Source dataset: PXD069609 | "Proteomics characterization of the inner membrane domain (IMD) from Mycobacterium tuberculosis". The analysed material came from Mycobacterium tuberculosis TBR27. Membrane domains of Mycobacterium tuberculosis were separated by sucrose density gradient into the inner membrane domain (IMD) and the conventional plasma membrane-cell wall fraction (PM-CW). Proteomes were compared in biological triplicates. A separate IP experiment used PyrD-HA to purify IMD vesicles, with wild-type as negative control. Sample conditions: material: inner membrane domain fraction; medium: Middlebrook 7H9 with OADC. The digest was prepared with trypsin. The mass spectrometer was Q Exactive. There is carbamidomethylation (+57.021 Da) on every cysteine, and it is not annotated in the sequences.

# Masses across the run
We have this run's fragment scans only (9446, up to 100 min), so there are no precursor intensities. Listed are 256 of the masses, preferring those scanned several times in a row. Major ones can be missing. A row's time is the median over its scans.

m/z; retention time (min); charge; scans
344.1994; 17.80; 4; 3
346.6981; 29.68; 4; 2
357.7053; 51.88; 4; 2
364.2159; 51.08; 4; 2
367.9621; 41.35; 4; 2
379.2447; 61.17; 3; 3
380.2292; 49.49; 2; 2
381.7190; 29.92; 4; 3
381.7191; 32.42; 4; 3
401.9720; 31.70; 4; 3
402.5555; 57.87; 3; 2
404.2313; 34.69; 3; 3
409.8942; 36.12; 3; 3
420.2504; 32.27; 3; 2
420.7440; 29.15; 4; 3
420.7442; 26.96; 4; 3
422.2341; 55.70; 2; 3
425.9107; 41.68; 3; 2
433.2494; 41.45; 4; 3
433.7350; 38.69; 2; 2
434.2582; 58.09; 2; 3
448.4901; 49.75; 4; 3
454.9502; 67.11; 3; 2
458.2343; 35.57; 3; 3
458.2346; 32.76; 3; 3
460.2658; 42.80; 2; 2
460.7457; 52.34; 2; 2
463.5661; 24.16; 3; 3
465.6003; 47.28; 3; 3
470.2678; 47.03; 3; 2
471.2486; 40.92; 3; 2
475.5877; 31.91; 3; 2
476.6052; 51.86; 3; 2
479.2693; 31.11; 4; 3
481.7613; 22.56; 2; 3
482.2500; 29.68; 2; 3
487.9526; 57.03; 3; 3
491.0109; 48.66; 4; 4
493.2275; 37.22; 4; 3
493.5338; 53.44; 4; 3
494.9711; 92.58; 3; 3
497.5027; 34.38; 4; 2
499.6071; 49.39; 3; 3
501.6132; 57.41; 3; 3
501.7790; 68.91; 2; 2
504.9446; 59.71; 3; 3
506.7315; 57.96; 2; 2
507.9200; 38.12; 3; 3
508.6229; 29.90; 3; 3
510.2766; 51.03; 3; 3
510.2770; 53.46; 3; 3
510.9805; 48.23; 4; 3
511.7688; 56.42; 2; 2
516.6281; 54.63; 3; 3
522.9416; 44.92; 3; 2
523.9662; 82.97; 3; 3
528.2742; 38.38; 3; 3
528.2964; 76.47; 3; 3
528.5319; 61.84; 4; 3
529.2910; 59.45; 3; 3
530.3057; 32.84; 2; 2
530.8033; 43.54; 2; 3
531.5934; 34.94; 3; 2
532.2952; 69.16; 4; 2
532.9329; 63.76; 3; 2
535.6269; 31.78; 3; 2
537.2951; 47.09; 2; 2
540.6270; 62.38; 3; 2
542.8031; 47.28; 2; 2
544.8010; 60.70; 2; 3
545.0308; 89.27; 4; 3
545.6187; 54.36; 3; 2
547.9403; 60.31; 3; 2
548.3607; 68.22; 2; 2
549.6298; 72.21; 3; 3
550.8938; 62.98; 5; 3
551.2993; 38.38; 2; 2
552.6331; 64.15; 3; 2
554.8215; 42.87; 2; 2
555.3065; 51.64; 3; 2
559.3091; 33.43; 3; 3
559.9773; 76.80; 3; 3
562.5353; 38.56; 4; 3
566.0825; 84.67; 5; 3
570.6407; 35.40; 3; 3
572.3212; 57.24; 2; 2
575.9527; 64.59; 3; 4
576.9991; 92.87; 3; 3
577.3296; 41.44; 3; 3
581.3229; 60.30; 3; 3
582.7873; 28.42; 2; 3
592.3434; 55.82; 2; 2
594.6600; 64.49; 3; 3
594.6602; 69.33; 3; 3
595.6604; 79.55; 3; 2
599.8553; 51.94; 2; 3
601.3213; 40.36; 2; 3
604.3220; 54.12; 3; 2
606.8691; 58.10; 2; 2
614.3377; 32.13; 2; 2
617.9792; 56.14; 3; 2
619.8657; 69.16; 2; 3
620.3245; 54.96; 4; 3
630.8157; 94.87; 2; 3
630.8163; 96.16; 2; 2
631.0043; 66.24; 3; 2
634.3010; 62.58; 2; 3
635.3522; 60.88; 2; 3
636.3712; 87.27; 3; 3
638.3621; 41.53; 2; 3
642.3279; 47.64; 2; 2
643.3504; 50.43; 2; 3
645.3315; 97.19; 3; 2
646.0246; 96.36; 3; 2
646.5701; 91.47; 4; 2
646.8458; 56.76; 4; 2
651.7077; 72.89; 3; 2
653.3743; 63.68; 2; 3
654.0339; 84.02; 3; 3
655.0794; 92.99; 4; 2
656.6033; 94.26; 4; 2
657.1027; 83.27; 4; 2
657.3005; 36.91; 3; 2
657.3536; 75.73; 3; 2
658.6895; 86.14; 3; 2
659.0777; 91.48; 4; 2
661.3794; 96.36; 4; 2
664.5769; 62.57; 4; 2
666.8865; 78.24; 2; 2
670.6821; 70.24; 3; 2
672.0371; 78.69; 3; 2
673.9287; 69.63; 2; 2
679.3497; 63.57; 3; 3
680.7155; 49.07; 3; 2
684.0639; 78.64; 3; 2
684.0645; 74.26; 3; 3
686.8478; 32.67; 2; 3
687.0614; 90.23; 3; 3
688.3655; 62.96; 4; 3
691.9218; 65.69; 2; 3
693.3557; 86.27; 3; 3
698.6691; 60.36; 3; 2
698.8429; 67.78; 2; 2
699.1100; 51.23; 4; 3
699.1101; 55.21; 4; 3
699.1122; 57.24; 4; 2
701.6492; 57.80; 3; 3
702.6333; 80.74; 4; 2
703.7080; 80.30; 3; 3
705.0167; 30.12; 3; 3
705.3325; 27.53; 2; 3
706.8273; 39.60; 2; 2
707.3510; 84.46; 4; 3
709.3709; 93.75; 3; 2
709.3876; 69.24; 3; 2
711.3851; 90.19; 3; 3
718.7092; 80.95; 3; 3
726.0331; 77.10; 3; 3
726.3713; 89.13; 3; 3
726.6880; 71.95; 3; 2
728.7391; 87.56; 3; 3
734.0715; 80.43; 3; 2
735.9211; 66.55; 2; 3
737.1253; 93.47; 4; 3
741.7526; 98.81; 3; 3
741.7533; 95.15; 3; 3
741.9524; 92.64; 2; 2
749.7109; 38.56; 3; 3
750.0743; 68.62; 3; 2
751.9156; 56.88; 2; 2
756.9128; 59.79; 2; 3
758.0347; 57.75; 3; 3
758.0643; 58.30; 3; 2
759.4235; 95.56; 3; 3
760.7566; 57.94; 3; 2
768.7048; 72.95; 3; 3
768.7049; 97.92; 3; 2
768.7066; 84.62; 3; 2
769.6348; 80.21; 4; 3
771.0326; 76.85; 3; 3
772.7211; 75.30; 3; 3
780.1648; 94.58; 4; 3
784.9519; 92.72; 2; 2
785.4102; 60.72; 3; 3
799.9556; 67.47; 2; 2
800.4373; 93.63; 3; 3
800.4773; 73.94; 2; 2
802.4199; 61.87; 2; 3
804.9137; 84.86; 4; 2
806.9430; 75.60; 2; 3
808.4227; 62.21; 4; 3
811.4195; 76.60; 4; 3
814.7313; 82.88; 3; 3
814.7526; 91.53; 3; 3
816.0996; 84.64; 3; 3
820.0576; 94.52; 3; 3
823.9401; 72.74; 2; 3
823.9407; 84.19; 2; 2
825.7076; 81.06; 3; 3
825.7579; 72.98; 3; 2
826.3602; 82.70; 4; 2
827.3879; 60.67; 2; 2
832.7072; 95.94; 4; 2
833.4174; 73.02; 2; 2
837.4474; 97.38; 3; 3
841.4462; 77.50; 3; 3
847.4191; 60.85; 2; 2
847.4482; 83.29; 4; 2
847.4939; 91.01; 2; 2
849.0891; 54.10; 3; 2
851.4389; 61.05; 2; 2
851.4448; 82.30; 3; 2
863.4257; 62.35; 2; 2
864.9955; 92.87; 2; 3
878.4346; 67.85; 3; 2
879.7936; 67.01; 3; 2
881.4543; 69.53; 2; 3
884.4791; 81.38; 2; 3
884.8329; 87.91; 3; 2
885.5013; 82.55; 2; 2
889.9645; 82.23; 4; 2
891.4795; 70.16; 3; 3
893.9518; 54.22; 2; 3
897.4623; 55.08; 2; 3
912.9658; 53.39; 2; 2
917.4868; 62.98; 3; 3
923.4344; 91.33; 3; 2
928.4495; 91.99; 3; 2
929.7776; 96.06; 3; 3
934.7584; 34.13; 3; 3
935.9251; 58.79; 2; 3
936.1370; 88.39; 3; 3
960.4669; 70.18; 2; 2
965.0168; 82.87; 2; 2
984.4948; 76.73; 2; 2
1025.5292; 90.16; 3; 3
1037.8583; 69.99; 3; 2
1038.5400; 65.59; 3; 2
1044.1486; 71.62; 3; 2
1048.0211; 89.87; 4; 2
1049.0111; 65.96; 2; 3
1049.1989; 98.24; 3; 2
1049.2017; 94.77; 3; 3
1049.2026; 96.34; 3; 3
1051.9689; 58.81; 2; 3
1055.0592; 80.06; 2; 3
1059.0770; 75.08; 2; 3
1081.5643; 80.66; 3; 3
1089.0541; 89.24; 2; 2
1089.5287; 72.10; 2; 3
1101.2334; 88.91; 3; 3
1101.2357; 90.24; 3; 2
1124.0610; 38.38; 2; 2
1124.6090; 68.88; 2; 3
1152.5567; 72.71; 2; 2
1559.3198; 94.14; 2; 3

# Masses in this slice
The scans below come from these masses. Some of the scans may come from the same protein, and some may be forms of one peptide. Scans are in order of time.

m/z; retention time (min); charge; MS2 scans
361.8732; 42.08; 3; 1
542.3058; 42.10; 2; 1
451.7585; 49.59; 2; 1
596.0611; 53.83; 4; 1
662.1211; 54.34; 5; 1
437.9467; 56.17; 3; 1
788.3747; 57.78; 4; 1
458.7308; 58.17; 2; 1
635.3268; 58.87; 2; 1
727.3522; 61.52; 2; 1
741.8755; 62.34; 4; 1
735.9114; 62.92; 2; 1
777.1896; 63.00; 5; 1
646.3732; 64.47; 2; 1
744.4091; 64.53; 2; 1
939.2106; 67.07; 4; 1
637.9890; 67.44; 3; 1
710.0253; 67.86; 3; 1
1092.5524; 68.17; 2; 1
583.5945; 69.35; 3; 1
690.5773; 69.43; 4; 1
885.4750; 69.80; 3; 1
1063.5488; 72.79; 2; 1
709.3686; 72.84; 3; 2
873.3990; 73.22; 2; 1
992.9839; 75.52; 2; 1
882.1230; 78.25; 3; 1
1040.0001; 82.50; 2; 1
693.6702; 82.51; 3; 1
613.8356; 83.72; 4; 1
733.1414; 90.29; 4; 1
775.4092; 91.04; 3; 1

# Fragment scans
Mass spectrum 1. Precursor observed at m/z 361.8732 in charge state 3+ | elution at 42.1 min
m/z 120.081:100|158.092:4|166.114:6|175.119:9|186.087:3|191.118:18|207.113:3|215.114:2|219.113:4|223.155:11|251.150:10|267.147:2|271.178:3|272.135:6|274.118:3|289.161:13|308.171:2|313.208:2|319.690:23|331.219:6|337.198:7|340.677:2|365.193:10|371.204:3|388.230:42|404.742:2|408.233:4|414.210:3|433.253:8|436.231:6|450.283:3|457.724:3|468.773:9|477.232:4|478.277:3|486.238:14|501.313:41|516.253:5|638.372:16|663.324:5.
Ions assigned:
175.119 → y1
289.161 → y3
388.230 → y4
501.313 → y5
638.372 → y6
319.690 → y6++
404.742 → y8++
433.253 → y9++
468.773 → y10++
219.113 → b2
158.092 → y1-NH3
215.114 → y2-NH3
272.135 → y3-NH3
371.204 → y4-NH3
191.118 → a2
186.087 → int. AGG
223.155 → int. LH-CO
251.150 → int. LH
308.171 → int. GLH
365.193 → int. GGLH
120.081 → imm. F
Peptide call: FAGGLHIVGGR 99%
Source protein: Probable cell division protein WhiA (whiA, P9WF45)

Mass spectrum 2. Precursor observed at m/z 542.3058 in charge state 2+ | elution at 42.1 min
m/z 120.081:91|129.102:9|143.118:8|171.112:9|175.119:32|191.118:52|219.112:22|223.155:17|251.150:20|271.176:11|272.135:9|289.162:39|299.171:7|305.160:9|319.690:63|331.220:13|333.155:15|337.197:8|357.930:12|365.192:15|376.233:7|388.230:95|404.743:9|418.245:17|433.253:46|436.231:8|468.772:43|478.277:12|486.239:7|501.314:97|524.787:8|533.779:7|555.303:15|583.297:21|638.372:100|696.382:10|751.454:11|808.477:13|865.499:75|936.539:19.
The same neutral mass as scan 1, in a different charge state and at about the same time. The peaks in common include that scan's y3, y4, y5, y6, y6++, y8++, y9++ and y10++.
Ions assigned:
175.119 → y1
289.162 → y3
388.230 → y4
501.314 → y5
638.372 → y6
319.690 → y6++
751.454 → y7
376.233 → y7++
808.477 → y8
404.743 → y8++
865.499 → y9
433.253 → y9++
936.539 → y10
468.772 → y10++
219.112 → b2
333.155 → b4
583.297 → b6
696.382 → b7
272.135 → y3-NH3
191.118 → a2
305.160 → a4
555.303 → a6
143.118 → int. GL-CO
171.112 → int. GL
223.155 → int. LH-CO
251.150 → int. LH
299.171 → int. AGGL
365.192 → int. GGLH
120.081 → imm. F
Peptide call: FAGGLHIVGGR 99%
Source protein: Probable cell division protein WhiA (whiA, P9WF45)

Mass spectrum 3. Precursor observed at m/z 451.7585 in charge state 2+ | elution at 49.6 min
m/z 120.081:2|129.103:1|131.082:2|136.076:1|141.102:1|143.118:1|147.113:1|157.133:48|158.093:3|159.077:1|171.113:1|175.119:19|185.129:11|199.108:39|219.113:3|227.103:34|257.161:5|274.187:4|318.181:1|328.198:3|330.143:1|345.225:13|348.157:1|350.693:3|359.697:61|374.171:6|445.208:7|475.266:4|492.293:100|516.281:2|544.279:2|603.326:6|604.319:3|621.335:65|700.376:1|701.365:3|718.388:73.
Ions assigned:
175.119 → y1
274.187 → y2
345.225 → y3
492.293 → y4
621.335 → y5
718.388 → y6
359.697 → y6++
185.129 → b2
158.093 → y1-NH3
257.161 → y2-NH3
328.198 → y3-NH3
475.266 → y4-NH3
603.326 → y5-H2O
700.376 → y6-H2O
701.365 → y6-NH3
350.693 → y6-H2O++
157.133 → a2
143.118 → int. AV-CO
171.113 → int. AV
199.108 → int. PE-CO
219.113 → int. FA
227.103 → int. PE
318.181 → int. FAV
330.143 → int. EFA-H2O
348.157 → int. EFA
374.171 → int. PEF
445.208 → int. PEFA
544.279 → int. PEFAV
120.081 → imm. F
604.319 → y5-H2O isotope
Peptide call: ALPEFAVR 99%
Source protein: Phosphatidylinositol mannoside acyltransferase (patA, P9WMB5)

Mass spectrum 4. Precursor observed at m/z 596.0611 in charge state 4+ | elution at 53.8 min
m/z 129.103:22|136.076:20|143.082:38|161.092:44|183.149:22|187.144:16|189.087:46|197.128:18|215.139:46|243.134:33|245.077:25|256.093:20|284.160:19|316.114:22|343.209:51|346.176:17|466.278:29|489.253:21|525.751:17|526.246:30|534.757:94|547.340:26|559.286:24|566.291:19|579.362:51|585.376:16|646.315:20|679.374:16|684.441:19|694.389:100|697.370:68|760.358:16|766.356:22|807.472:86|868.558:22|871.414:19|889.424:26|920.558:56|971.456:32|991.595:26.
Ions assigned:
466.278 → y3
579.362 → y4
694.389 → y5
807.472 → y6
920.558 → y7
991.595 → y8
697.370 → y12++
189.087 → b2
889.424 → b8
129.103 → y1-H2O
284.160 → b3-H2O
871.414 → b8-H2O
161.092 → a2
187.144 → int. TL-CO
197.128 → int. TL-H2O
215.139 → int. TL
243.134 → int. LE
245.077 → int. DE
316.114 → int. DEA
136.076 → imm. Y
Peptide call: STLEKDNTVGTDEALLDIYRK 90%
Source protein: DNA-directed RNA polymerase subunit beta (rpoB, P9WGY9)

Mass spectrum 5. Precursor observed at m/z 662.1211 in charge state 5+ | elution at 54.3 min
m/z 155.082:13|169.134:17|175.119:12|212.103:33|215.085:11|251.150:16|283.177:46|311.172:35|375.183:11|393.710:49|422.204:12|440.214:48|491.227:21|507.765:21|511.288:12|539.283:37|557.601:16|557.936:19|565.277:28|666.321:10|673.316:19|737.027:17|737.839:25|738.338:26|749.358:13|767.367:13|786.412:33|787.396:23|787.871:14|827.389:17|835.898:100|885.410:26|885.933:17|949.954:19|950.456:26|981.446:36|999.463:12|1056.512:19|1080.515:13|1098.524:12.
Ions assigned:
175.119 → y1
786.412 → y6
393.710 → y6++
507.765 → y8++
673.316 → y11++
737.839 → y12++
835.898 → y14++
557.601 → y14+++
949.954 → y16++
1056.512 → y19++
737.027 → y20+++
251.150 → b2
565.277 → b5
666.321 → b6
767.367 → b7
999.463 → b9
1098.524 → b10
827.389 → y14-NH3++
749.358 → b7-H2O
375.183 → b7-H2O++
981.446 → b9-H2O
491.227 → b9-H2O++
1080.515 → b10-H2O
155.082 → int. PG
212.103 → int. PGG
311.172 → int. VPGG
440.214 → int. PGGVE
539.283 → int. PGGVEV
557.936 → y14+++ isotope
738.338 → y12++ isotope
950.456 → y16++ isotope
Peptide call: LHEGQTTMTVPGGVEVPVETDDIDHFGNRR 99%
Source protein: DNA-directed RNA polymerase subunit beta (rpoB, P9WGY9)

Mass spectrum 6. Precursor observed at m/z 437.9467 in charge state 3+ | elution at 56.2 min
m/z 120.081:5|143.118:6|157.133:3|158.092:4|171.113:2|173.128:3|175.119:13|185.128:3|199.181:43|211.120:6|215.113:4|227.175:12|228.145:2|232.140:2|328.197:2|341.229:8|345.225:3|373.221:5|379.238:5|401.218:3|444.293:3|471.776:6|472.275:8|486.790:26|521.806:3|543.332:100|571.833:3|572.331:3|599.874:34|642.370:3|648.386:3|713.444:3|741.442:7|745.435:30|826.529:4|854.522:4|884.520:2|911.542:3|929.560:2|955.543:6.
Ions assigned:
175.119 → y1
232.140 → y2
345.225 → y3
444.293 → y4
648.386 → y6
745.435 → y7
373.221 → y7++
486.790 → y9++
543.332 → y10++
599.874 → y11++
227.175 → b2
158.092 → y1-NH3
215.113 → y2-NH3
328.197 → y3-NH3
955.543 → y9-NH3
199.181 → a2
143.118 → int. IG-CO
157.133 → int. IA-CO
171.113 → int. IG
185.128 → int. IA
228.145 → int. AR
341.229 → int. IAR
401.218 → int. PGFV
120.081 → imm. F
Peptide call: LLIARPGFVIGR 99%
Source protein: Uncharacterized oxidoreductase Rv2073c (Rv2073c, P9WGR3) (or a close relative)

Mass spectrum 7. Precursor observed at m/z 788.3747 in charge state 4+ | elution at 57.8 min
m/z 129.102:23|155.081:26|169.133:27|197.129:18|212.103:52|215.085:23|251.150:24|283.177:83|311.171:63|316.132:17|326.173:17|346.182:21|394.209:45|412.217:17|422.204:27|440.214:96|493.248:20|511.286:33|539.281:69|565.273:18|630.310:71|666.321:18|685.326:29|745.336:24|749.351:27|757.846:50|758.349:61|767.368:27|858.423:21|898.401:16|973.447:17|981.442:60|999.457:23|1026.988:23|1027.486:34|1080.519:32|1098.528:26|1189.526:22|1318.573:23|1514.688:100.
Relative to scan 5, the neutral mass is about 156.10 Da lighter. The peaks in common include that scan's b2, b5, b6, b7, b9 and b10. Shifted by that mass, divided by the ion's charge: scan 5's y6 to 630.310 (y5 here), y14++ to 757.846 (y13++ here).
Ions assigned:
346.182 → y3
493.248 → y4
630.310 → y5
745.336 → y6
858.423 → y7
973.447 → y8
1189.526 → y10
1318.573 → y11
1514.688 → y13
757.846 → y13++
1026.988 → y19++
251.150 → b2
565.273 → b5
666.321 → b6
767.368 → b7
898.401 → b8
999.457 → b9
1098.528 → b10
749.351 → b7-H2O
981.442 → b9-H2O
1080.519 → b10-H2O
155.081 → int. PG
169.133 → int. VP-CO
197.129 → int. VP
212.103 → int. PGG
311.171 → int. VPGG
326.173 → int. EVP
440.214 → int. PGGVE
539.281 → int. PGGVEV
758.349 → y13++ isotope
1027.486 → y19++ isotope
Peptide call: LHEGQTTMTVPGGVEVPVETDDIDHFGNR 99%
Source protein: DNA-directed RNA polymerase subunit beta (rpoB, P9WGY9)

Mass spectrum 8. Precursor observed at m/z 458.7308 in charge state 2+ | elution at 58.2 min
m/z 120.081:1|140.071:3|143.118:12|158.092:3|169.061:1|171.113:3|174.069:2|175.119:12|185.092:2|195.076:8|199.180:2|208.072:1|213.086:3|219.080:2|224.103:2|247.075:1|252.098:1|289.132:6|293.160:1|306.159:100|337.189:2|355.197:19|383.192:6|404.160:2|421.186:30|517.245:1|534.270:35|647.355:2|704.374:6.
Ions assigned:
175.119 → y1
306.159 → y2
421.186 → y3
534.270 → y4
647.355 → y5
704.374 → y6
213.086 → b2
383.192 → b4
158.092 → y1-NH3
289.132 → y2-NH3
404.160 → y3-NH3
517.245 → y4-NH3
195.076 → b2-H2O
252.098 → b3-H2O
185.092 → a2
355.197 → a4
143.118 → int. GL-CO
171.113 → int. GL
219.080 → int. DM-CO
247.075 → int. DM
Peptide call: (pyro)-QTGLLDMR 99%
Source protein: Probable cell division protein WhiA (whiA, P9WF45)

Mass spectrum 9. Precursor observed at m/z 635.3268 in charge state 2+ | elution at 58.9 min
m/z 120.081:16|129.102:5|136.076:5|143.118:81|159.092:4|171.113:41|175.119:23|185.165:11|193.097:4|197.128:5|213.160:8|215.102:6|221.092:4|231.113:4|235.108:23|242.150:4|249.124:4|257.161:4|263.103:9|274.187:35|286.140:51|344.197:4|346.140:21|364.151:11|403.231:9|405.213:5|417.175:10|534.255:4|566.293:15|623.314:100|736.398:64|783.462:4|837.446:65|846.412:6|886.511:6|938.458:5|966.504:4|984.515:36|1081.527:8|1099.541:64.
Ions assigned:
175.119 → y1
274.187 → y2
403.231 → y3
566.293 → y4
623.314 → y5
736.398 → y6
837.446 → y7
984.515 → y8
1099.541 → y9
171.113 → b2
286.140 → b3
534.255 → b5
257.161 → y2-NH3
966.504 → y8-H2O
1081.527 → y9-H2O
143.118 → a2
193.097 → int. GY-CO
215.102 → int. VD
221.092 → int. GY
231.113 → int. FT-H2O
235.108 → int. DF-CO
249.124 → int. FT
263.103 → int. DF
346.140 → int. DFT-H2O
364.151 → int. DFT
120.081 → imm. F
136.076 → imm. Y
Peptide call: AVDFTLGYEVR 99%
Source protein: Acyl-CoA thioesterase (fadM_2, A0A045HBT9)

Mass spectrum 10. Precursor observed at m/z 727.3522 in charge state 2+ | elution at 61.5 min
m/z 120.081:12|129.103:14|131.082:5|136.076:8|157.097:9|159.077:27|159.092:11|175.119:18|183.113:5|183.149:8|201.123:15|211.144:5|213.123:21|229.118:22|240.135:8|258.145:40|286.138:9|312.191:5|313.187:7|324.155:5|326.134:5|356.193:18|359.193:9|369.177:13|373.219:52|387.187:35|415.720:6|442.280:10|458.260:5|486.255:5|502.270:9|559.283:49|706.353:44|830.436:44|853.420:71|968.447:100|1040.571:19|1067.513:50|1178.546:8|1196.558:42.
Ions assigned:
175.119 → y1
373.219 → y3
559.283 → y5
706.353 → y6
853.420 → y7
968.447 → y8
1067.513 → y9
1196.558 → y10
159.077 → b2
258.145 → b3
387.187 → b4
486.255 → b5
1178.546 → b11
356.193 → y3-NH3
240.135 → b3-H2O
369.177 → b4-H2O
131.082 → a2
359.193 → a4
458.260 → a5
129.103 → int. GV-CO
157.097 → int. GV
201.123 → int. VE-CO
229.118 → int. VE
286.138 → int. GVE
120.081 → imm. F
Peptide call: TGVEVDFFGEPTR 99%
Source protein: Phosphatidylinositol mannoside acyltransferase (patA, P9WMB5)

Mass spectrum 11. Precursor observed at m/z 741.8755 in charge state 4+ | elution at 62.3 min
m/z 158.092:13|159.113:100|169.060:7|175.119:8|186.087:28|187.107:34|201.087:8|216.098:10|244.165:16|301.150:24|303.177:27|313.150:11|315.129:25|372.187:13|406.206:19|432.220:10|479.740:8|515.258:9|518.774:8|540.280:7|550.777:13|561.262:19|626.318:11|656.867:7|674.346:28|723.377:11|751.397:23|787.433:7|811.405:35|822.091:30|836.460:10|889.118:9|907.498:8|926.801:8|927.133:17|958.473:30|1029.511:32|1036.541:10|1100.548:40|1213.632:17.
Ions assigned:
175.119 → y1
303.177 → y2
432.220 → y3
561.262 → y4
674.346 → y5
811.405 → y6
406.206 → y6++
958.473 → y7
479.740 → y7++
1029.511 → y8
515.258 → y8++
1100.548 → y9
550.777 → y9++
1213.632 → y10
751.397 → y20+++
822.091 → y22+++
926.801 → y25+++
187.107 → b2
301.150 → b3
372.187 → b4
158.092 → y1-NH3
159.113 → a2
186.087 → int. NA
201.087 → int. AE
216.098 → int. SQ
315.129 → int. NAE
927.133 → y25+++ isotope
Peptide call: SVNAEPDSRPAVIAESQLAAFHIEEQR 99%
Source protein: Acyl-CoA thioesterase (fadM_2, A0A045HBT9)

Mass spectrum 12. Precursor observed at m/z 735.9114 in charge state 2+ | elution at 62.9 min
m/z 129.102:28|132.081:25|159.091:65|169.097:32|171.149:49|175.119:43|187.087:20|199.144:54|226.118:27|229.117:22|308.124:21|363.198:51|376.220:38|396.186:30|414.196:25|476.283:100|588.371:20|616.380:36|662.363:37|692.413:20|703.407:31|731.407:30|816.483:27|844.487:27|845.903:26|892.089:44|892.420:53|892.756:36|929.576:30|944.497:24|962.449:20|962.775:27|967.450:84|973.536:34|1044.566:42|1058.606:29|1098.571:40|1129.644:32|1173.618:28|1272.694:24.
Ions assigned:
175.119 → y1
616.380 → y6
731.407 → y7
844.487 → y8
973.536 → y9
1044.566 → y10
1173.618 → y11
1272.694 → y12
199.144 → b2
171.149 → a2
Peptide call: VVVEAELDLGSIAR 99%
Source protein: Probable cell division protein WhiA (whiA, P9WF45)

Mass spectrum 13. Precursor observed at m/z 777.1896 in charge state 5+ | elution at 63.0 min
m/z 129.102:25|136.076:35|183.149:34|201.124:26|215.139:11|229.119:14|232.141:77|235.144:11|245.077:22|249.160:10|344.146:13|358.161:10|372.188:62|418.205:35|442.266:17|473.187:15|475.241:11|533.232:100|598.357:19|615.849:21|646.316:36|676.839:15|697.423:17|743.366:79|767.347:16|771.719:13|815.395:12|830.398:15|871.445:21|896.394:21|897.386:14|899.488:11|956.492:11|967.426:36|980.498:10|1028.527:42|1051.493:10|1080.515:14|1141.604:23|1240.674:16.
Ions assigned:
232.141 → y2
418.205 → y4
533.232 → y5
646.316 → y6
743.366 → y7
372.188 → y7++
830.398 → y8
442.266 → b4
598.357 → b6
697.423 → b7
899.488 → b9
1028.527 → b10
1141.604 → b11
1240.674 → b12
956.492 → b26+++
1080.515 → b20-NH3++
201.124 → int. ID-CO
215.139 → int. LT
229.119 → int. ID
245.077 → int. DE
358.161 → int. DEI
136.076 → imm. Y
Peptide call: KVVDGVVSDEIVYLTADEEDRHVVAQANSPIDADGR 90%
Source protein: DNA-directed RNA polymerase subunit beta (rpoB, P9WGY9)

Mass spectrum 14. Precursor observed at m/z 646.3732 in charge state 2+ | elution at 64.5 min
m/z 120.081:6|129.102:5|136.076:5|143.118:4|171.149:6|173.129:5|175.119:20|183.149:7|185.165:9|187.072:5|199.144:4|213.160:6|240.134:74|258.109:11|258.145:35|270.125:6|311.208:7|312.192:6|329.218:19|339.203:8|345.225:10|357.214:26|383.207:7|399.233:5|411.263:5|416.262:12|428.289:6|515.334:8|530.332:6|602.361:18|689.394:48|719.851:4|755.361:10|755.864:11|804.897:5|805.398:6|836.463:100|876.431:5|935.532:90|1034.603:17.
Ions assigned:
175.119 → y1
345.225 → y3
416.262 → y4
515.334 → y5
602.361 → y6
689.394 → y7
836.463 → y8
935.532 → y9
1034.603 → y10
258.145 → b3
357.214 → b4
399.233 → y4-NH3
240.134 → b3-H2O
339.203 → b4-H2O
329.218 → a4
171.149 → int. VV-CO
185.165 → int. LV-CO
199.144 → int. VV
213.160 → int. LV
120.081 → imm. F
Peptide call: GSLVVFSSVAGIR 99%
Source protein: Uncharacterized oxidoreductase Rv2073c (Rv2073c, P9WGR3) (or a close relative)

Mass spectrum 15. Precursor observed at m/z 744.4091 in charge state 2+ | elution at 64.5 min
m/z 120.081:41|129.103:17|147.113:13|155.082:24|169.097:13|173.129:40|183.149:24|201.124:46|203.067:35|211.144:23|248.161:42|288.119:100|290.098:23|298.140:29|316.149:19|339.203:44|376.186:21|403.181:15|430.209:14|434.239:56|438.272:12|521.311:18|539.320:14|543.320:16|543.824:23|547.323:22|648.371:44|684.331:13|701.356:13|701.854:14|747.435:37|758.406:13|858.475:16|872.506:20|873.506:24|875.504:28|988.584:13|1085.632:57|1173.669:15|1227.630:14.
Ions assigned:
147.113 → y1
248.161 → y2
434.239 → y3
547.323 → y4
648.371 → y5
747.435 → y6
875.504 → y7
988.584 → y8
1085.632 → y9
543.320 → y9++
201.124 → b2
316.149 → b3
403.181 → b4
129.103 → y1-H2O
858.475 → y7-NH3
298.140 → b3-H2O
173.129 → a2
183.149 → int. PL-CO
203.067 → int. SD
211.144 → int. PL
290.098 → int. SDS
339.203 → int. PLQ
438.272 → int. PLQV
539.320 → int. PLQVT
Peptide call: LSDSPLQVTIWTK 99%
Source protein: Acyl-CoA thioesterase (fadM_2, A0A045HBT9)

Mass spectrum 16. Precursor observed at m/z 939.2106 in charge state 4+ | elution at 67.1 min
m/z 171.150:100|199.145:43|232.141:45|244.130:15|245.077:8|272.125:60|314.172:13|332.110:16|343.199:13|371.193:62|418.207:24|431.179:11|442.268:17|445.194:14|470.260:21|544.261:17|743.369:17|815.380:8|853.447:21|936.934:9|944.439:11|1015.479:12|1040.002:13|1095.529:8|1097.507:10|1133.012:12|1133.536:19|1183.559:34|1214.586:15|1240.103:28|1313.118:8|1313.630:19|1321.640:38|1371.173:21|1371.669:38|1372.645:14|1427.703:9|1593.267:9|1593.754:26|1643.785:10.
Against scan 13, this peptide measures about 128.10 Da lighter. Recurring here: scan 13's y2, y4 and y7. Shifted by that mass: scan 13's b4 to 314.172 (b3 here), b6 to 470.260 (b5 here).
Ions assigned:
232.141 → y2
418.207 → y4
743.369 → y7
944.439 → y9
1015.479 → y10
1214.586 → y12
1313.630 → y13
853.447 → y16++
1040.002 → y19++
1097.507 → y20++
1133.012 → y21++
1183.559 → y22++
1240.103 → y23++
1321.640 → y24++
1371.173 → y25++
1427.703 → y26++
1593.267 → y29++
1095.529 → y30+++
199.145 → b2
314.172 → b3
371.193 → b4
470.260 → b5
1313.118 → y24-NH3++
171.150 → a2
343.199 → a4
442.268 → a5
245.077 → int. DE
272.125 → int. VDG
332.110 → int. SDE
431.179 → int. VSDE
445.194 → int. SDEI
1371.669 → y25++ isotope
1593.754 → y29++ isotope
Peptide call: VVDGVVSDEIVYLTADEEDRHVVAQANSPIDADGR 99%
Source protein: DNA-directed RNA polymerase subunit beta (rpoB, P9WGY9)

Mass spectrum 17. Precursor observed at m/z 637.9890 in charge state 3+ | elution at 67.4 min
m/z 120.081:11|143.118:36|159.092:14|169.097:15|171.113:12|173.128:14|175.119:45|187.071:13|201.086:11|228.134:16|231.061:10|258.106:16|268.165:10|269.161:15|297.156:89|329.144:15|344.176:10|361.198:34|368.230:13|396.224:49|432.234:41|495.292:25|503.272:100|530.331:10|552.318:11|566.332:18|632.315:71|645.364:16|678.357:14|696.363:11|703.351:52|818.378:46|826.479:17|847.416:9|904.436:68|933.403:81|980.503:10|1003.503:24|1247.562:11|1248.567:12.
Ions assigned:
175.119 → y1
361.198 → y2
432.234 → y3
503.272 → y4
632.315 → y5
703.351 → y6
818.378 → y7
933.403 → y8
1247.562 → y12
171.113 → b2
268.165 → b3
566.332 → b6
143.118 → a2
169.097 → int. PA
201.086 → int. AE
228.134 → int. QV
231.061 → int. DD
297.156 → int. PAQ
396.224 → int. PAQV
495.292 → int. PAQVV
552.318 → int. PAQVVG
159.092 → imm. W
1248.567 → y12 isotope
Peptide call: GLPAQVVGGSIDDAEAAWR 99%
Source protein: Probable cell division protein WhiA (whiA, P9WF45)
Probable co-eluting peptide: ADAAVAAGADVVGSDDLIER/3 at m/z 638.98, with b2 187.071, b3 258.106, b4 329.144, y4 530.331, y5 645.364, y7 847.416, y8 904.436, y9 1003.503

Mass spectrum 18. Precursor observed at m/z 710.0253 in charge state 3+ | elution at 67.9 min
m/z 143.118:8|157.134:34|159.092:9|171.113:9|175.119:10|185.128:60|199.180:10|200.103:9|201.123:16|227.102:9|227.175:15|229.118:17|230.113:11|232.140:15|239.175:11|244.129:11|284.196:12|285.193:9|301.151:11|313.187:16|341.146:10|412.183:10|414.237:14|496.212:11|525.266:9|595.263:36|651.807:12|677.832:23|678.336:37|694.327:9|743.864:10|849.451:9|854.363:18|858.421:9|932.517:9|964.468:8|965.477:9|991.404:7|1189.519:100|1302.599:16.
Ions assigned:
175.119 → y1
232.140 → y2
694.327 → y5
854.363 → y6
496.212 → y7++
1189.519 → y9
595.263 → y9++
1302.599 → y10
651.807 → y10++
743.864 → y12++
858.421 → y15++
185.128 → b2
284.196 → b3
157.134 → a2
143.118 → int. AV-CO
171.113 → int. AV
199.180 → int. LL-CO
200.103 → int. GAA
201.123 → int. VE-CO
227.175 → int. LL
229.118 → int. VE
230.113 → int. TGA
301.151 → int. TGAA
313.187 → int. GAAL
159.092 → imm. W
Peptide call: LAVETGAALLPTHCWFEGR 99%
Source protein: Phosphatidylinositol mannoside acyltransferase (patA, P9WMB5)

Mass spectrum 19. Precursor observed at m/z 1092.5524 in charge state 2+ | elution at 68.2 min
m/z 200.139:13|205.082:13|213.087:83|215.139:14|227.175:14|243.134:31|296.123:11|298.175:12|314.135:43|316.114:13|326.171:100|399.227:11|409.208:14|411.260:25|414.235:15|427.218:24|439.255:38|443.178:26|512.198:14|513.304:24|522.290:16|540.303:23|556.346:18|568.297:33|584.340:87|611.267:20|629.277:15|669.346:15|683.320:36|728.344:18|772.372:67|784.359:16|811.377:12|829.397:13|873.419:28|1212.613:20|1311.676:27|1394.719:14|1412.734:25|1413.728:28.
Ions assigned:
205.082 → y2
772.372 → y7
873.419 → y8
200.139 → b2
414.235 → b4
584.340 → b6
1212.613 → b12
1311.676 → b13
1412.734 → b14
316.114 → y3-H2O
1394.719 → b14-H2O
556.346 → a6
296.123 → int. PDT-H2O
298.175 → int. VTP
314.135 → int. PDT
326.171 → int. IPD
427.218 → int. IPDT
439.255 → int. PDLL
443.178 → int. PDTE
568.297 → int. PDLLE
629.277 → int. PDTESV
683.320 → int. PDLLED
1413.728 → b14 isotope
Peptide call: AKVDGIPDTESVVTPDLLEDA 90%
Source protein: Probable cell division protein WhiA (whiA, P9WF45)

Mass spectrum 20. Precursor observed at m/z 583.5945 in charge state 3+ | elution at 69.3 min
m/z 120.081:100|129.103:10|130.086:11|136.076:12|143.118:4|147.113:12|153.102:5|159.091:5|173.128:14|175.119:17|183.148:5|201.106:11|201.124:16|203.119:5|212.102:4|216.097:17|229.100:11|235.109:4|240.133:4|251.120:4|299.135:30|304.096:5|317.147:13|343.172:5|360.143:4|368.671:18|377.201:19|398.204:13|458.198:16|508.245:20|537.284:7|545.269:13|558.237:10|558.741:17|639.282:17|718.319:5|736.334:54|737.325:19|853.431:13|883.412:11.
Ions assigned:
147.113 → y1
377.201 → y3
508.245 → y4
639.282 → y5
736.334 → y6
368.671 → y6++
883.412 → y7
216.097 → b2
317.147 → b3
129.103 → y1-H2O
130.086 → y1-NH3
718.319 → y6-H2O
299.135 → b3-H2O
398.204 → b4-H2O
545.269 → b5-H2O
173.128 → int. TV-CO
201.106 → int. PM-CO
201.124 → int. TV
229.100 → int. PM
304.096 → int. MGD
360.143 → int. PMM
120.081 → imm. F
737.325 → y6 isotope
Peptide call: SQTVFMGDFPMMTEK 99%
Source protein: DNA-directed RNA polymerase subunit beta (rpoB, P9WGY9)

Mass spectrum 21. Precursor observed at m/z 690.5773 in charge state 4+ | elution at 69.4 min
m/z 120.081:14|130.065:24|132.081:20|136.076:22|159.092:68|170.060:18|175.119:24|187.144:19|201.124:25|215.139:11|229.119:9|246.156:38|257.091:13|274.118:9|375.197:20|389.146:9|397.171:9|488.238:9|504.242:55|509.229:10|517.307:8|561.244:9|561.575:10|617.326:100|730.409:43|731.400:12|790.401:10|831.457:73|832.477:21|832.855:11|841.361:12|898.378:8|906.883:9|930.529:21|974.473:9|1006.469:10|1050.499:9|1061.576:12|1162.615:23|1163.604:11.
Ions assigned:
175.119 → y1
246.156 → y2
375.197 → y3
504.242 → y4
617.326 → y5
730.409 → y6
831.457 → y7
930.529 → y8
1061.576 → y9
1162.615 → y10
274.118 → b2
389.146 → b3
841.361 → b14-NH3++
906.883 → b15-NH3++
187.144 → int. TI-CO
201.124 → int. VT
215.139 → int. TI
229.119 → int. DI
488.238 → int. HVNH
136.076 → imm. Y
159.092 → imm. W
731.400 → y6 isotope
1163.604 → y10 isotope
Peptide call: WSDIDMYQHVNHATMVTILEEAR 99%
Source protein: Acyl-CoA thioesterase (fadM_2, A0A045HBT9)

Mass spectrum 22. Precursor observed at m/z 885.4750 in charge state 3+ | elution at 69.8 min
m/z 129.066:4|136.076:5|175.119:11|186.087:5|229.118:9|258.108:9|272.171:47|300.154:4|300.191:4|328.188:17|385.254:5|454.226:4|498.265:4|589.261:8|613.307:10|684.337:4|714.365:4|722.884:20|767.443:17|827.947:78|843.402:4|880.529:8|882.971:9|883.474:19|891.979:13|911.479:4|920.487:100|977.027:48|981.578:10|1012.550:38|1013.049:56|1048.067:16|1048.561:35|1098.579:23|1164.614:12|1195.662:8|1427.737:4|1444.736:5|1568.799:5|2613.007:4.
Ions assigned:
175.119 → y1
272.171 → y2
498.265 → y4
1444.736 → y13
722.884 → y13++
827.947 → y15++
891.979 → y16++
920.487 → y17++
977.027 → y18++
1012.550 → y19++
1048.067 → y20++
1098.579 → y21++
229.118 → b2
328.188 → b3
1427.737 → y13-NH3
714.365 → y13-NH3++
882.971 → y16-H2O++
883.474 → y16-NH3++
911.479 → y17-H2O++
613.307 → b6-H2O
684.337 → b7-H2O
300.191 → a3
186.087 → int. GQ
1013.049 → y19++ isotope
1048.561 → y20++ isotope
Peptide call: LDVMTAALGQPLPSTVATFSRPEPR 90%
Source protein: Anthranilate synthase component 1 (trpE, P9WFX3)

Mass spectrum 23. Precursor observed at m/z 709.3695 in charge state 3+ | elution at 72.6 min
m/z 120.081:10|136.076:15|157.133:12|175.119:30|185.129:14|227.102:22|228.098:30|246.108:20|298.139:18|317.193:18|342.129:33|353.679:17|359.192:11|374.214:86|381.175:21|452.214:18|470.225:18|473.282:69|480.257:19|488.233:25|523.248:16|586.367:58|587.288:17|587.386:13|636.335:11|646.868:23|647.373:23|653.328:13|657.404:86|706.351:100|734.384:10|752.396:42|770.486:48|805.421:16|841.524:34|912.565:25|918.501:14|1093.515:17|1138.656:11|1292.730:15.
Ions assigned:
175.119 → y1
317.193 → y3
374.214 → y4
473.282 → y5
586.367 → y6
657.404 → y7
770.486 → y8
841.524 → y9
912.565 → y10
1138.656 → y12
1292.730 → y14
646.868 → y14++
246.108 → b3
359.192 → b4
488.233 → b5
228.098 → b3-H2O
470.225 → b5-H2O
157.133 → int. AL-CO
185.129 → int. AL
227.102 → int. PE
298.139 → int. PEA
381.175 → int. PGPE
452.214 → int. PGPEA
523.248 → int. PGPEAA
647.373 → y14++ isotope
Peptide call: SSALEVSCPGPEAALALVGAAR 99%
Source protein: Probable cell division protein WhiA (whiA, P9WF45)

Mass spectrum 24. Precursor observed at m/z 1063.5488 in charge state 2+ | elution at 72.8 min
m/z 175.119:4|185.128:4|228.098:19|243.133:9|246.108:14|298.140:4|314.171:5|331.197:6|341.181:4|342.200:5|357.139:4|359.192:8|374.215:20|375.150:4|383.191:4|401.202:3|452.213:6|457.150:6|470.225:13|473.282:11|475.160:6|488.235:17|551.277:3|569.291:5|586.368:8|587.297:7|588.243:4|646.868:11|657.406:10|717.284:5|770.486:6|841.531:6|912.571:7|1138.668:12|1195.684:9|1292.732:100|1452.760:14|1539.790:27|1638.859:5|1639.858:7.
The same neutral mass as scan 23, in a different charge state and at about the same time. The peaks in common include scan 23's y6, y7, y8, y9, y10, y12, y14 and y14++.
Ions assigned:
175.119 → y1
374.215 → y4
473.282 → y5
586.368 → y6
657.406 → y7
770.486 → y8
841.531 → y9
912.571 → y10
1138.668 → y12
1195.684 → y13
1292.732 → y14
646.868 → y14++
1452.760 → y15
1539.790 → y16
1638.859 → y17
246.108 → b3
359.192 → b4
488.235 → b5
587.297 → b6
228.098 → b3-H2O
341.181 → b4-H2O
470.225 → b5-H2O
569.291 → b6-H2O
331.197 → a4
185.128 → int. AL
243.133 → int. LE
298.140 → int. PEA
314.171 → int. ALE
342.200 → int. LEV
401.202 → int. SALE
452.213 → int. PGPEA
1639.858 → y17 isotope
Peptide call: SSALEVSCPGPEAALALVGAAR 99%
Source protein: Probable cell division protein WhiA (whiA, P9WF45)

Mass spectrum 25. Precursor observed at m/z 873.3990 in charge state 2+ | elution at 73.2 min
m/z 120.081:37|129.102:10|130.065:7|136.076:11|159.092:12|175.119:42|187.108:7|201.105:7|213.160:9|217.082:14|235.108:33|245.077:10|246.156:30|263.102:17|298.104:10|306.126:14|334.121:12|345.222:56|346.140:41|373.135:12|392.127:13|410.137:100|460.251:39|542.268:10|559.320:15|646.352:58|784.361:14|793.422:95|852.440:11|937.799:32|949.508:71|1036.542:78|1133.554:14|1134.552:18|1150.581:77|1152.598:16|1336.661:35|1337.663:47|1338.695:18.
Ions assigned:
175.119 → y1
246.156 → y2
345.222 → y3
460.251 → y4
559.320 → y5
646.352 → y6
793.422 → y7
949.508 → y9
1036.542 → y10
1150.581 → y11
1336.661 → y12
263.102 → b2
410.137 → b3
1133.554 → y11-NH3
346.140 → b3-CH4SO
392.127 → b3-H2O
235.108 → a2
187.108 → int. SV
306.126 → int. M(ox)W-CO
334.121 → int. M(ox)W
120.081 → imm. F
159.092 → imm. W
1134.552 → y11-NH3 isotope
1337.663 → y12 isotope
Peptide call: DFM(ox)WNSGVFSVDVAR 99%
Source protein: Uncharacterized protein (CAB90_00563, A0A2I7W3Q6)

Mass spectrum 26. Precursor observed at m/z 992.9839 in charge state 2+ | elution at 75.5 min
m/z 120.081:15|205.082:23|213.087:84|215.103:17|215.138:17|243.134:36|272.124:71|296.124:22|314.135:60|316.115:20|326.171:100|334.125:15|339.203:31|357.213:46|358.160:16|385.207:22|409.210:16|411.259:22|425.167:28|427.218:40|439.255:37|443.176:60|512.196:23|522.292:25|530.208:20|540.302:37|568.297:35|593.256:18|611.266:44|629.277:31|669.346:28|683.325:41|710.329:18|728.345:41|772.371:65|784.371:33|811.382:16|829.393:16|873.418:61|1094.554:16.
Relative to scan 19, the neutral mass is about 199.14 Da lighter. The peaks in common include scan 19's y2, y7 and y8. Shifted by that mass: that scan's b4 to 215.103 (b2 here), b6 to 385.207 (b4 here).
Ions assigned:
205.082 → y2
334.125 → y3
772.371 → y7
873.418 → y8
215.103 → b2
272.124 → b3
385.207 → b4
316.115 → y3-H2O
357.213 → a4
296.124 → int. PDT-H2O
314.135 → int. PDT
326.171 → int. IPD
358.160 → int. LED
427.218 → int. IPDT
439.255 → int. PDLL
443.176 → int. PDTE
530.208 → int. PDTES
568.297 → int. PDLLE
629.277 → int. PDTESV
683.325 → int. PDLLED
Peptide call: VDGIPDTESVVTPDLLEDA 90%
Source protein: Probable cell division protein WhiA (whiA, P9WF45)

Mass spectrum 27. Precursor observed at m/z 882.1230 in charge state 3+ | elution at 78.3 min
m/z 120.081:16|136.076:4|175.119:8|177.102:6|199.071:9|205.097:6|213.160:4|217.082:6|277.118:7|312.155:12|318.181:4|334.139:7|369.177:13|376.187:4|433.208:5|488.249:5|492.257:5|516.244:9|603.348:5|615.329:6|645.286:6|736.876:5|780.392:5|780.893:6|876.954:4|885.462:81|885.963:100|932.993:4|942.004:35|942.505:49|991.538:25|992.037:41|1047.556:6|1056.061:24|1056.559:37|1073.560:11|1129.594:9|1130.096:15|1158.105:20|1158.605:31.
Ions assigned:
175.119 → y1
603.348 → y5
1073.560 → y9
615.329 → y10++
736.876 → y13++
780.392 → y14++
885.462 → y16++
942.004 → y17++
991.538 → y18++
1056.061 → y19++
1129.594 → y20++
1158.105 → y21++
217.082 → b2
876.954 → y16-NH3++
932.993 → y17-H2O++
1047.556 → y19-NH3++
199.071 → b2-H2O
312.155 → b3-H2O
369.177 → b4-H2O
516.244 → b5-H2O
645.286 → b6-H2O
177.102 → int. GF-CO
205.097 → int. GF
213.160 → int. VL
277.118 → int. FE
318.181 → int. LGF
334.139 → int. GFE
376.187 → int. FEV
433.208 → int. GFEV
120.081 → imm. F
780.893 → y14++ isotope
885.963 → y16++ isotope
942.505 → y17++ isotope
992.037 → y18++ isotope
1056.559 → y19++ isotope
1130.096 → y20++ isotope
1158.605 → y21++ isotope
Peptide call: ESLGFEVLPLSGGERPPFEVLSER 99%
Source protein: Phosphatidylinositol mannoside acyltransferase (patA, P9WMB5)

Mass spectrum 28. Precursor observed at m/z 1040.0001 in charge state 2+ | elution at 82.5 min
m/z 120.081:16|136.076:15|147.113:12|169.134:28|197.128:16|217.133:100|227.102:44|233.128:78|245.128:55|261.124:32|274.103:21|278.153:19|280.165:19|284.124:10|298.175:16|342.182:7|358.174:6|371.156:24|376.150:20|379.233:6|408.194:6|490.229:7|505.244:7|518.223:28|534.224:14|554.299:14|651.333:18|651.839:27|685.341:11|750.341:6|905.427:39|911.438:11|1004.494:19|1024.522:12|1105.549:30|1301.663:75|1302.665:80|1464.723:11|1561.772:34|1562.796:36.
Ions assigned:
147.113 → y1
278.153 → y2
554.299 → y4
685.341 → y5
905.427 → y7
1004.494 → y8
1105.549 → y9
1301.663 → y11
651.333 → y11++
1464.723 → y12
1561.772 → y13
274.103 → b3
371.156 → b4
518.223 → b5
261.124 → y2-NH3
490.229 → a5
169.134 → int. PV-CO
197.128 → int. PV
217.133 → int. PF-CO
227.102 → int. EP
245.128 → int. PF
280.165 → int. PVT-H2O
284.124 → int. GEP
298.175 → int. PVT
342.182 → int. PFP
358.174 → int. PYP
408.194 → int. FPY
505.244 → int. PFPY
120.081 → imm. F
136.076 → imm. Y
651.839 → y11++ isotope
1302.665 → y11 isotope
1562.796 → y13 isotope
Peptide call: SGEPFPYPVTVGYMYIMK 99%
Source protein: DNA-directed RNA polymerase subunit beta (rpoB, P9WGY9)

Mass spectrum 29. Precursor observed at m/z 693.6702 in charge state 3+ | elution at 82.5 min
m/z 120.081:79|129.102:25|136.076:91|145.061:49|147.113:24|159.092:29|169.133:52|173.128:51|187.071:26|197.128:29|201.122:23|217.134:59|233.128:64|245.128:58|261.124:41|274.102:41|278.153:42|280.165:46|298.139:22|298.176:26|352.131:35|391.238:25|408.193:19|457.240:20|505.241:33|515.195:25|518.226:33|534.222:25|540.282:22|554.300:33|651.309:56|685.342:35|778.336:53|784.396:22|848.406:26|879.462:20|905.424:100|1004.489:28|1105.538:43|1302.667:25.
The same neutral mass as scan 28, in a different charge state and at about the same time. Shared peaks include scan 28's b5, y1, y2, y4, y5, y7, y8 and y9.
Ions assigned:
147.113 → y1
278.153 → y2
391.238 → y3
554.300 → y4
685.342 → y5
848.406 → y6
905.424 → y7
1004.489 → y8
1105.538 → y9
145.061 → b2
274.102 → b3
518.226 → b5
778.336 → b7
129.102 → y1-H2O
261.124 → y2-NH3
169.133 → int. PV-CO
173.128 → int. VT-CO
187.071 → int. GE
197.128 → int. PV
201.122 → int. VT
217.134 → int. PF-CO
245.128 → int. PF
280.165 → int. PVT-H2O
298.176 → int. PVT
352.131 → int. GYM
408.193 → int. FPY
457.240 → int. PYPV
505.241 → int. PFPY
515.195 → int. GYMY
120.081 → imm. F
136.076 → imm. Y
Peptide call: SGEPFPYPVTVGYMYIMK 99%
Source protein: DNA-directed RNA polymerase subunit beta (rpoB, P9WGY9)

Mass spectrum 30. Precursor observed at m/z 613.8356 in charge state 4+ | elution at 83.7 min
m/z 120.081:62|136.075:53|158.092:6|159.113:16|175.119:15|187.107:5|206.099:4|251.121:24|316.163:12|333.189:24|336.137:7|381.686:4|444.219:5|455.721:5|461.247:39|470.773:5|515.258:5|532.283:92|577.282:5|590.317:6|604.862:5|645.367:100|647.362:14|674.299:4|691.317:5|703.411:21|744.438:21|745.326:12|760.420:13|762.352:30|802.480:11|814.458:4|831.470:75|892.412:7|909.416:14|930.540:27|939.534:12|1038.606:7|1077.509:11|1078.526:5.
Ions assigned: -
Peptide call: not identified
Part of the spectrum fits: MFGIQNAFVSVLAQGTR/3 at m/z 613.66, with y1 175.119, y3 333.189, b3 336.137, y4 461.247, y5 532.283, b5 577.282, y6 645.367, b6 691.317, y7 744.438, b7 762.352, y8 831.470, b8 909.416, y9 930.540

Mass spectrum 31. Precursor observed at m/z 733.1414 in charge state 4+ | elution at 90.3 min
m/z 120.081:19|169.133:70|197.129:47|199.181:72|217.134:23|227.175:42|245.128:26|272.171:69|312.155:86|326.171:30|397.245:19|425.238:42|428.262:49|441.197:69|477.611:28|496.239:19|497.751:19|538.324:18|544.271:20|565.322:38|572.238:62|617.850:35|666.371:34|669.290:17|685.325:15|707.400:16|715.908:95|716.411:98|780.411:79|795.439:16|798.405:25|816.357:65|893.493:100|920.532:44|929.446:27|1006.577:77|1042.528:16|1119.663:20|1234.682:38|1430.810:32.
Ions assigned:
272.171 → y2
428.262 → y4
565.322 → y5
666.371 → y6
780.411 → y7
893.493 → y8
1006.577 → y9
1119.663 → y10
1234.682 → y11
617.850 → y11++
1430.810 → y13
715.908 → y13++
477.611 → y13+++
227.175 → b2
798.405 → b7
1042.528 → b9
707.400 → y13-NH3++
199.181 → a2
169.133 → int. PV-CO
197.129 → int. PV
217.134 → int. PF-CO
245.128 → int. PF
312.155 → int. PVD
326.171 → int. PVE
425.238 → int. PVDI
441.197 → int. PVED
538.324 → int. PVDII
544.271 → int. PFLAD
572.238 → int. PVEDM
669.290 → int. PVEDMP
120.081 → imm. F
716.411 → y13++ isotope
Peptide call: ILPVEDMPFLADGTPVDIILNTHGVPR 99%
Source protein: DNA-directed RNA polymerase subunit beta (rpoB, P9WGY9)

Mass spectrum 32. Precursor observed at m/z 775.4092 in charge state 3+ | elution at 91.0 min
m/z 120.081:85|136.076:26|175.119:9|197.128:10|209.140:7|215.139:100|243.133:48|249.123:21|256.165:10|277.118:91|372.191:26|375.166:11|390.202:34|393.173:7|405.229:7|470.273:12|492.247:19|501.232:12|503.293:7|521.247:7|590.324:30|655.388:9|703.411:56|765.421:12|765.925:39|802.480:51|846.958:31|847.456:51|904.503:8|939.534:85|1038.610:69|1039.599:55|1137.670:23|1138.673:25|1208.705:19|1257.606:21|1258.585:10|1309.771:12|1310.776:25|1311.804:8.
Ions assigned:
175.119 → y1
503.293 → y5
590.324 → y6
703.411 → y7
802.480 → y8
939.534 → y9
470.273 → y9++
1038.610 → y10
1137.670 → y11
1208.705 → y12
1309.771 → y13
655.388 → y13++
765.421 → y15++
846.958 → y16++
243.133 → b2
390.202 → b3
372.191 → b3-H2O
501.232 → b4-H2O
215.139 → a2
249.123 → int. FE-CO
277.118 → int. FE
393.173 → int. GYTA
120.081 → imm. F
136.076 → imm. Y
847.456 → y16++ isotope
1039.599 → y10 isotope
1138.673 → y11 isotope
Peptide call: EIFELYGYTAVVHVLSASGIR 90%
Source protein: Probable cell division protein WhiA (whiA, P9WF45)

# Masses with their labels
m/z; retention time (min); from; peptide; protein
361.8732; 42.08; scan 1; FAGGLHIVGGR; whiA
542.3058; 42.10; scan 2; FAGGLHIVGGR; whiA
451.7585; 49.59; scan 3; ALPEFAVR; patA
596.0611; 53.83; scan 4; STLEKDNTVGTDEALLDIYRK; rpoB
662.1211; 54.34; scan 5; LHEGQTTMTVPGGVEVPVETDDIDHFGNRR; rpoB
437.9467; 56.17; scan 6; LLIARPGFVIGR; Rv2073c (or a close relative)
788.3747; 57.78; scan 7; LHEGQTTMTVPGGVEVPVETDDIDHFGNR; rpoB
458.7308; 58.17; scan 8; (pyro)-QTGLLDMR; whiA
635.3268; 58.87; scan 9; AVDFTLGYEVR; Acyl-CoA thioesterase (A0A045HBT9)
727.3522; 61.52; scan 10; TGVEVDFFGEPTR; patA
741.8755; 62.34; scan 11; SVNAEPDSRPAVIAESQLAAFHIEEQR; Acyl-CoA thioesterase (A0A045HBT9)
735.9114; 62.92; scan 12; VVVEAELDLGSIAR; whiA
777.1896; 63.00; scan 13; KVVDGVVSDEIVYLTADEEDRHVVAQANSPIDADGR; rpoB
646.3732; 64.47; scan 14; GSLVVFSSVAGIR; Rv2073c (or a close relative)
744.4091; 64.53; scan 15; LSDSPLQVTIWTK; Acyl-CoA thioesterase (A0A045HBT9)
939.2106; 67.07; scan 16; VVDGVVSDEIVYLTADEEDRHVVAQANSPIDADGR; rpoB
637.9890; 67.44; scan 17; GLPAQVVGGSIDDAEAAWR; whiA
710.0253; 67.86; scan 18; LAVETGAALLPTHCWFEGR; patA
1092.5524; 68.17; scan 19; AKVDGIPDTESVVTPDLLEDA; whiA
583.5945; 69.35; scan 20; SQTVFMGDFPMMTEK; rpoB
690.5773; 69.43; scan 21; WSDIDMYQHVNHATMVTILEEAR; Acyl-CoA thioesterase (A0A045HBT9)
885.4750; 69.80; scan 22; LDVMTAALGQPLPSTVATFSRPEPR; trpE
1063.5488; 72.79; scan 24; SSALEVSCPGPEAALALVGAAR; whiA
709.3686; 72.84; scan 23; SSALEVSCPGPEAALALVGAAR; whiA
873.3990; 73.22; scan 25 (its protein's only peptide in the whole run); DFM(ox)WNSGVFSVDVAR; Uncharacterized protein (A0A2I7W3Q6) (rests on one peptide)
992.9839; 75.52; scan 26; VDGIPDTESVVTPDLLEDA; whiA
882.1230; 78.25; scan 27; ESLGFEVLPLSGGERPPFEVLSER; patA
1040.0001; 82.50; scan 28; SGEPFPYPVTVGYMYIMK; rpoB
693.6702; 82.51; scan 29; SGEPFPYPVTVGYMYIMK; rpoB
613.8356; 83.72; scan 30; unknown; -
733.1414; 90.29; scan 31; ILPVEDMPFLADGTPVDIILNTHGVPR; rpoB
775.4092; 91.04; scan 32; EIFELYGYTAVVHVLSASGIR; whiA

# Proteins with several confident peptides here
- Scans 1, 2, 8, 12, 17, 19, 23, 24, 26 and 32: 8 peptides of Probable cell division protein WhiA (whiA, P9WF45). These scans cover residues 32-56, 61-81, 100-107, 113-131, 146-167 and 307-327 of its 327 residues.
- Scans 3, 10, 18 and 27: 4 peptides of Phosphatidylinositol mannoside acyltransferase (patA, P9WMB5). These scans cover residues 36-43, 176-199, 217-229 and 237-255 of its 316 residues.
- Scans 4, 5, 7, 13, 16, 20, 28, 29 and 31: 8 peptides of DNA-directed RNA polymerase subunit beta (rpoB, P9WGY9). These scans cover residues 149-163, 260-280, 348-377, 518-553, 898-924 and 1015-1032 of its 1178 residues.
- Scans 6 and 14: 2 peptides of Uncharacterized oxidoreductase Rv2073c (Rv2073c, P9WGR3). These scans cover residues 135-147 and 180-191 of its 249 residues. Each could also come from a close relative.
- Scans 9, 11, 15 and 21: 4 peptides of Acyl-CoA thioesterase (fadM_2, A0A045HBT9). These scans cover residues 13-35, 67-79 and 83-120 of its 138 residues.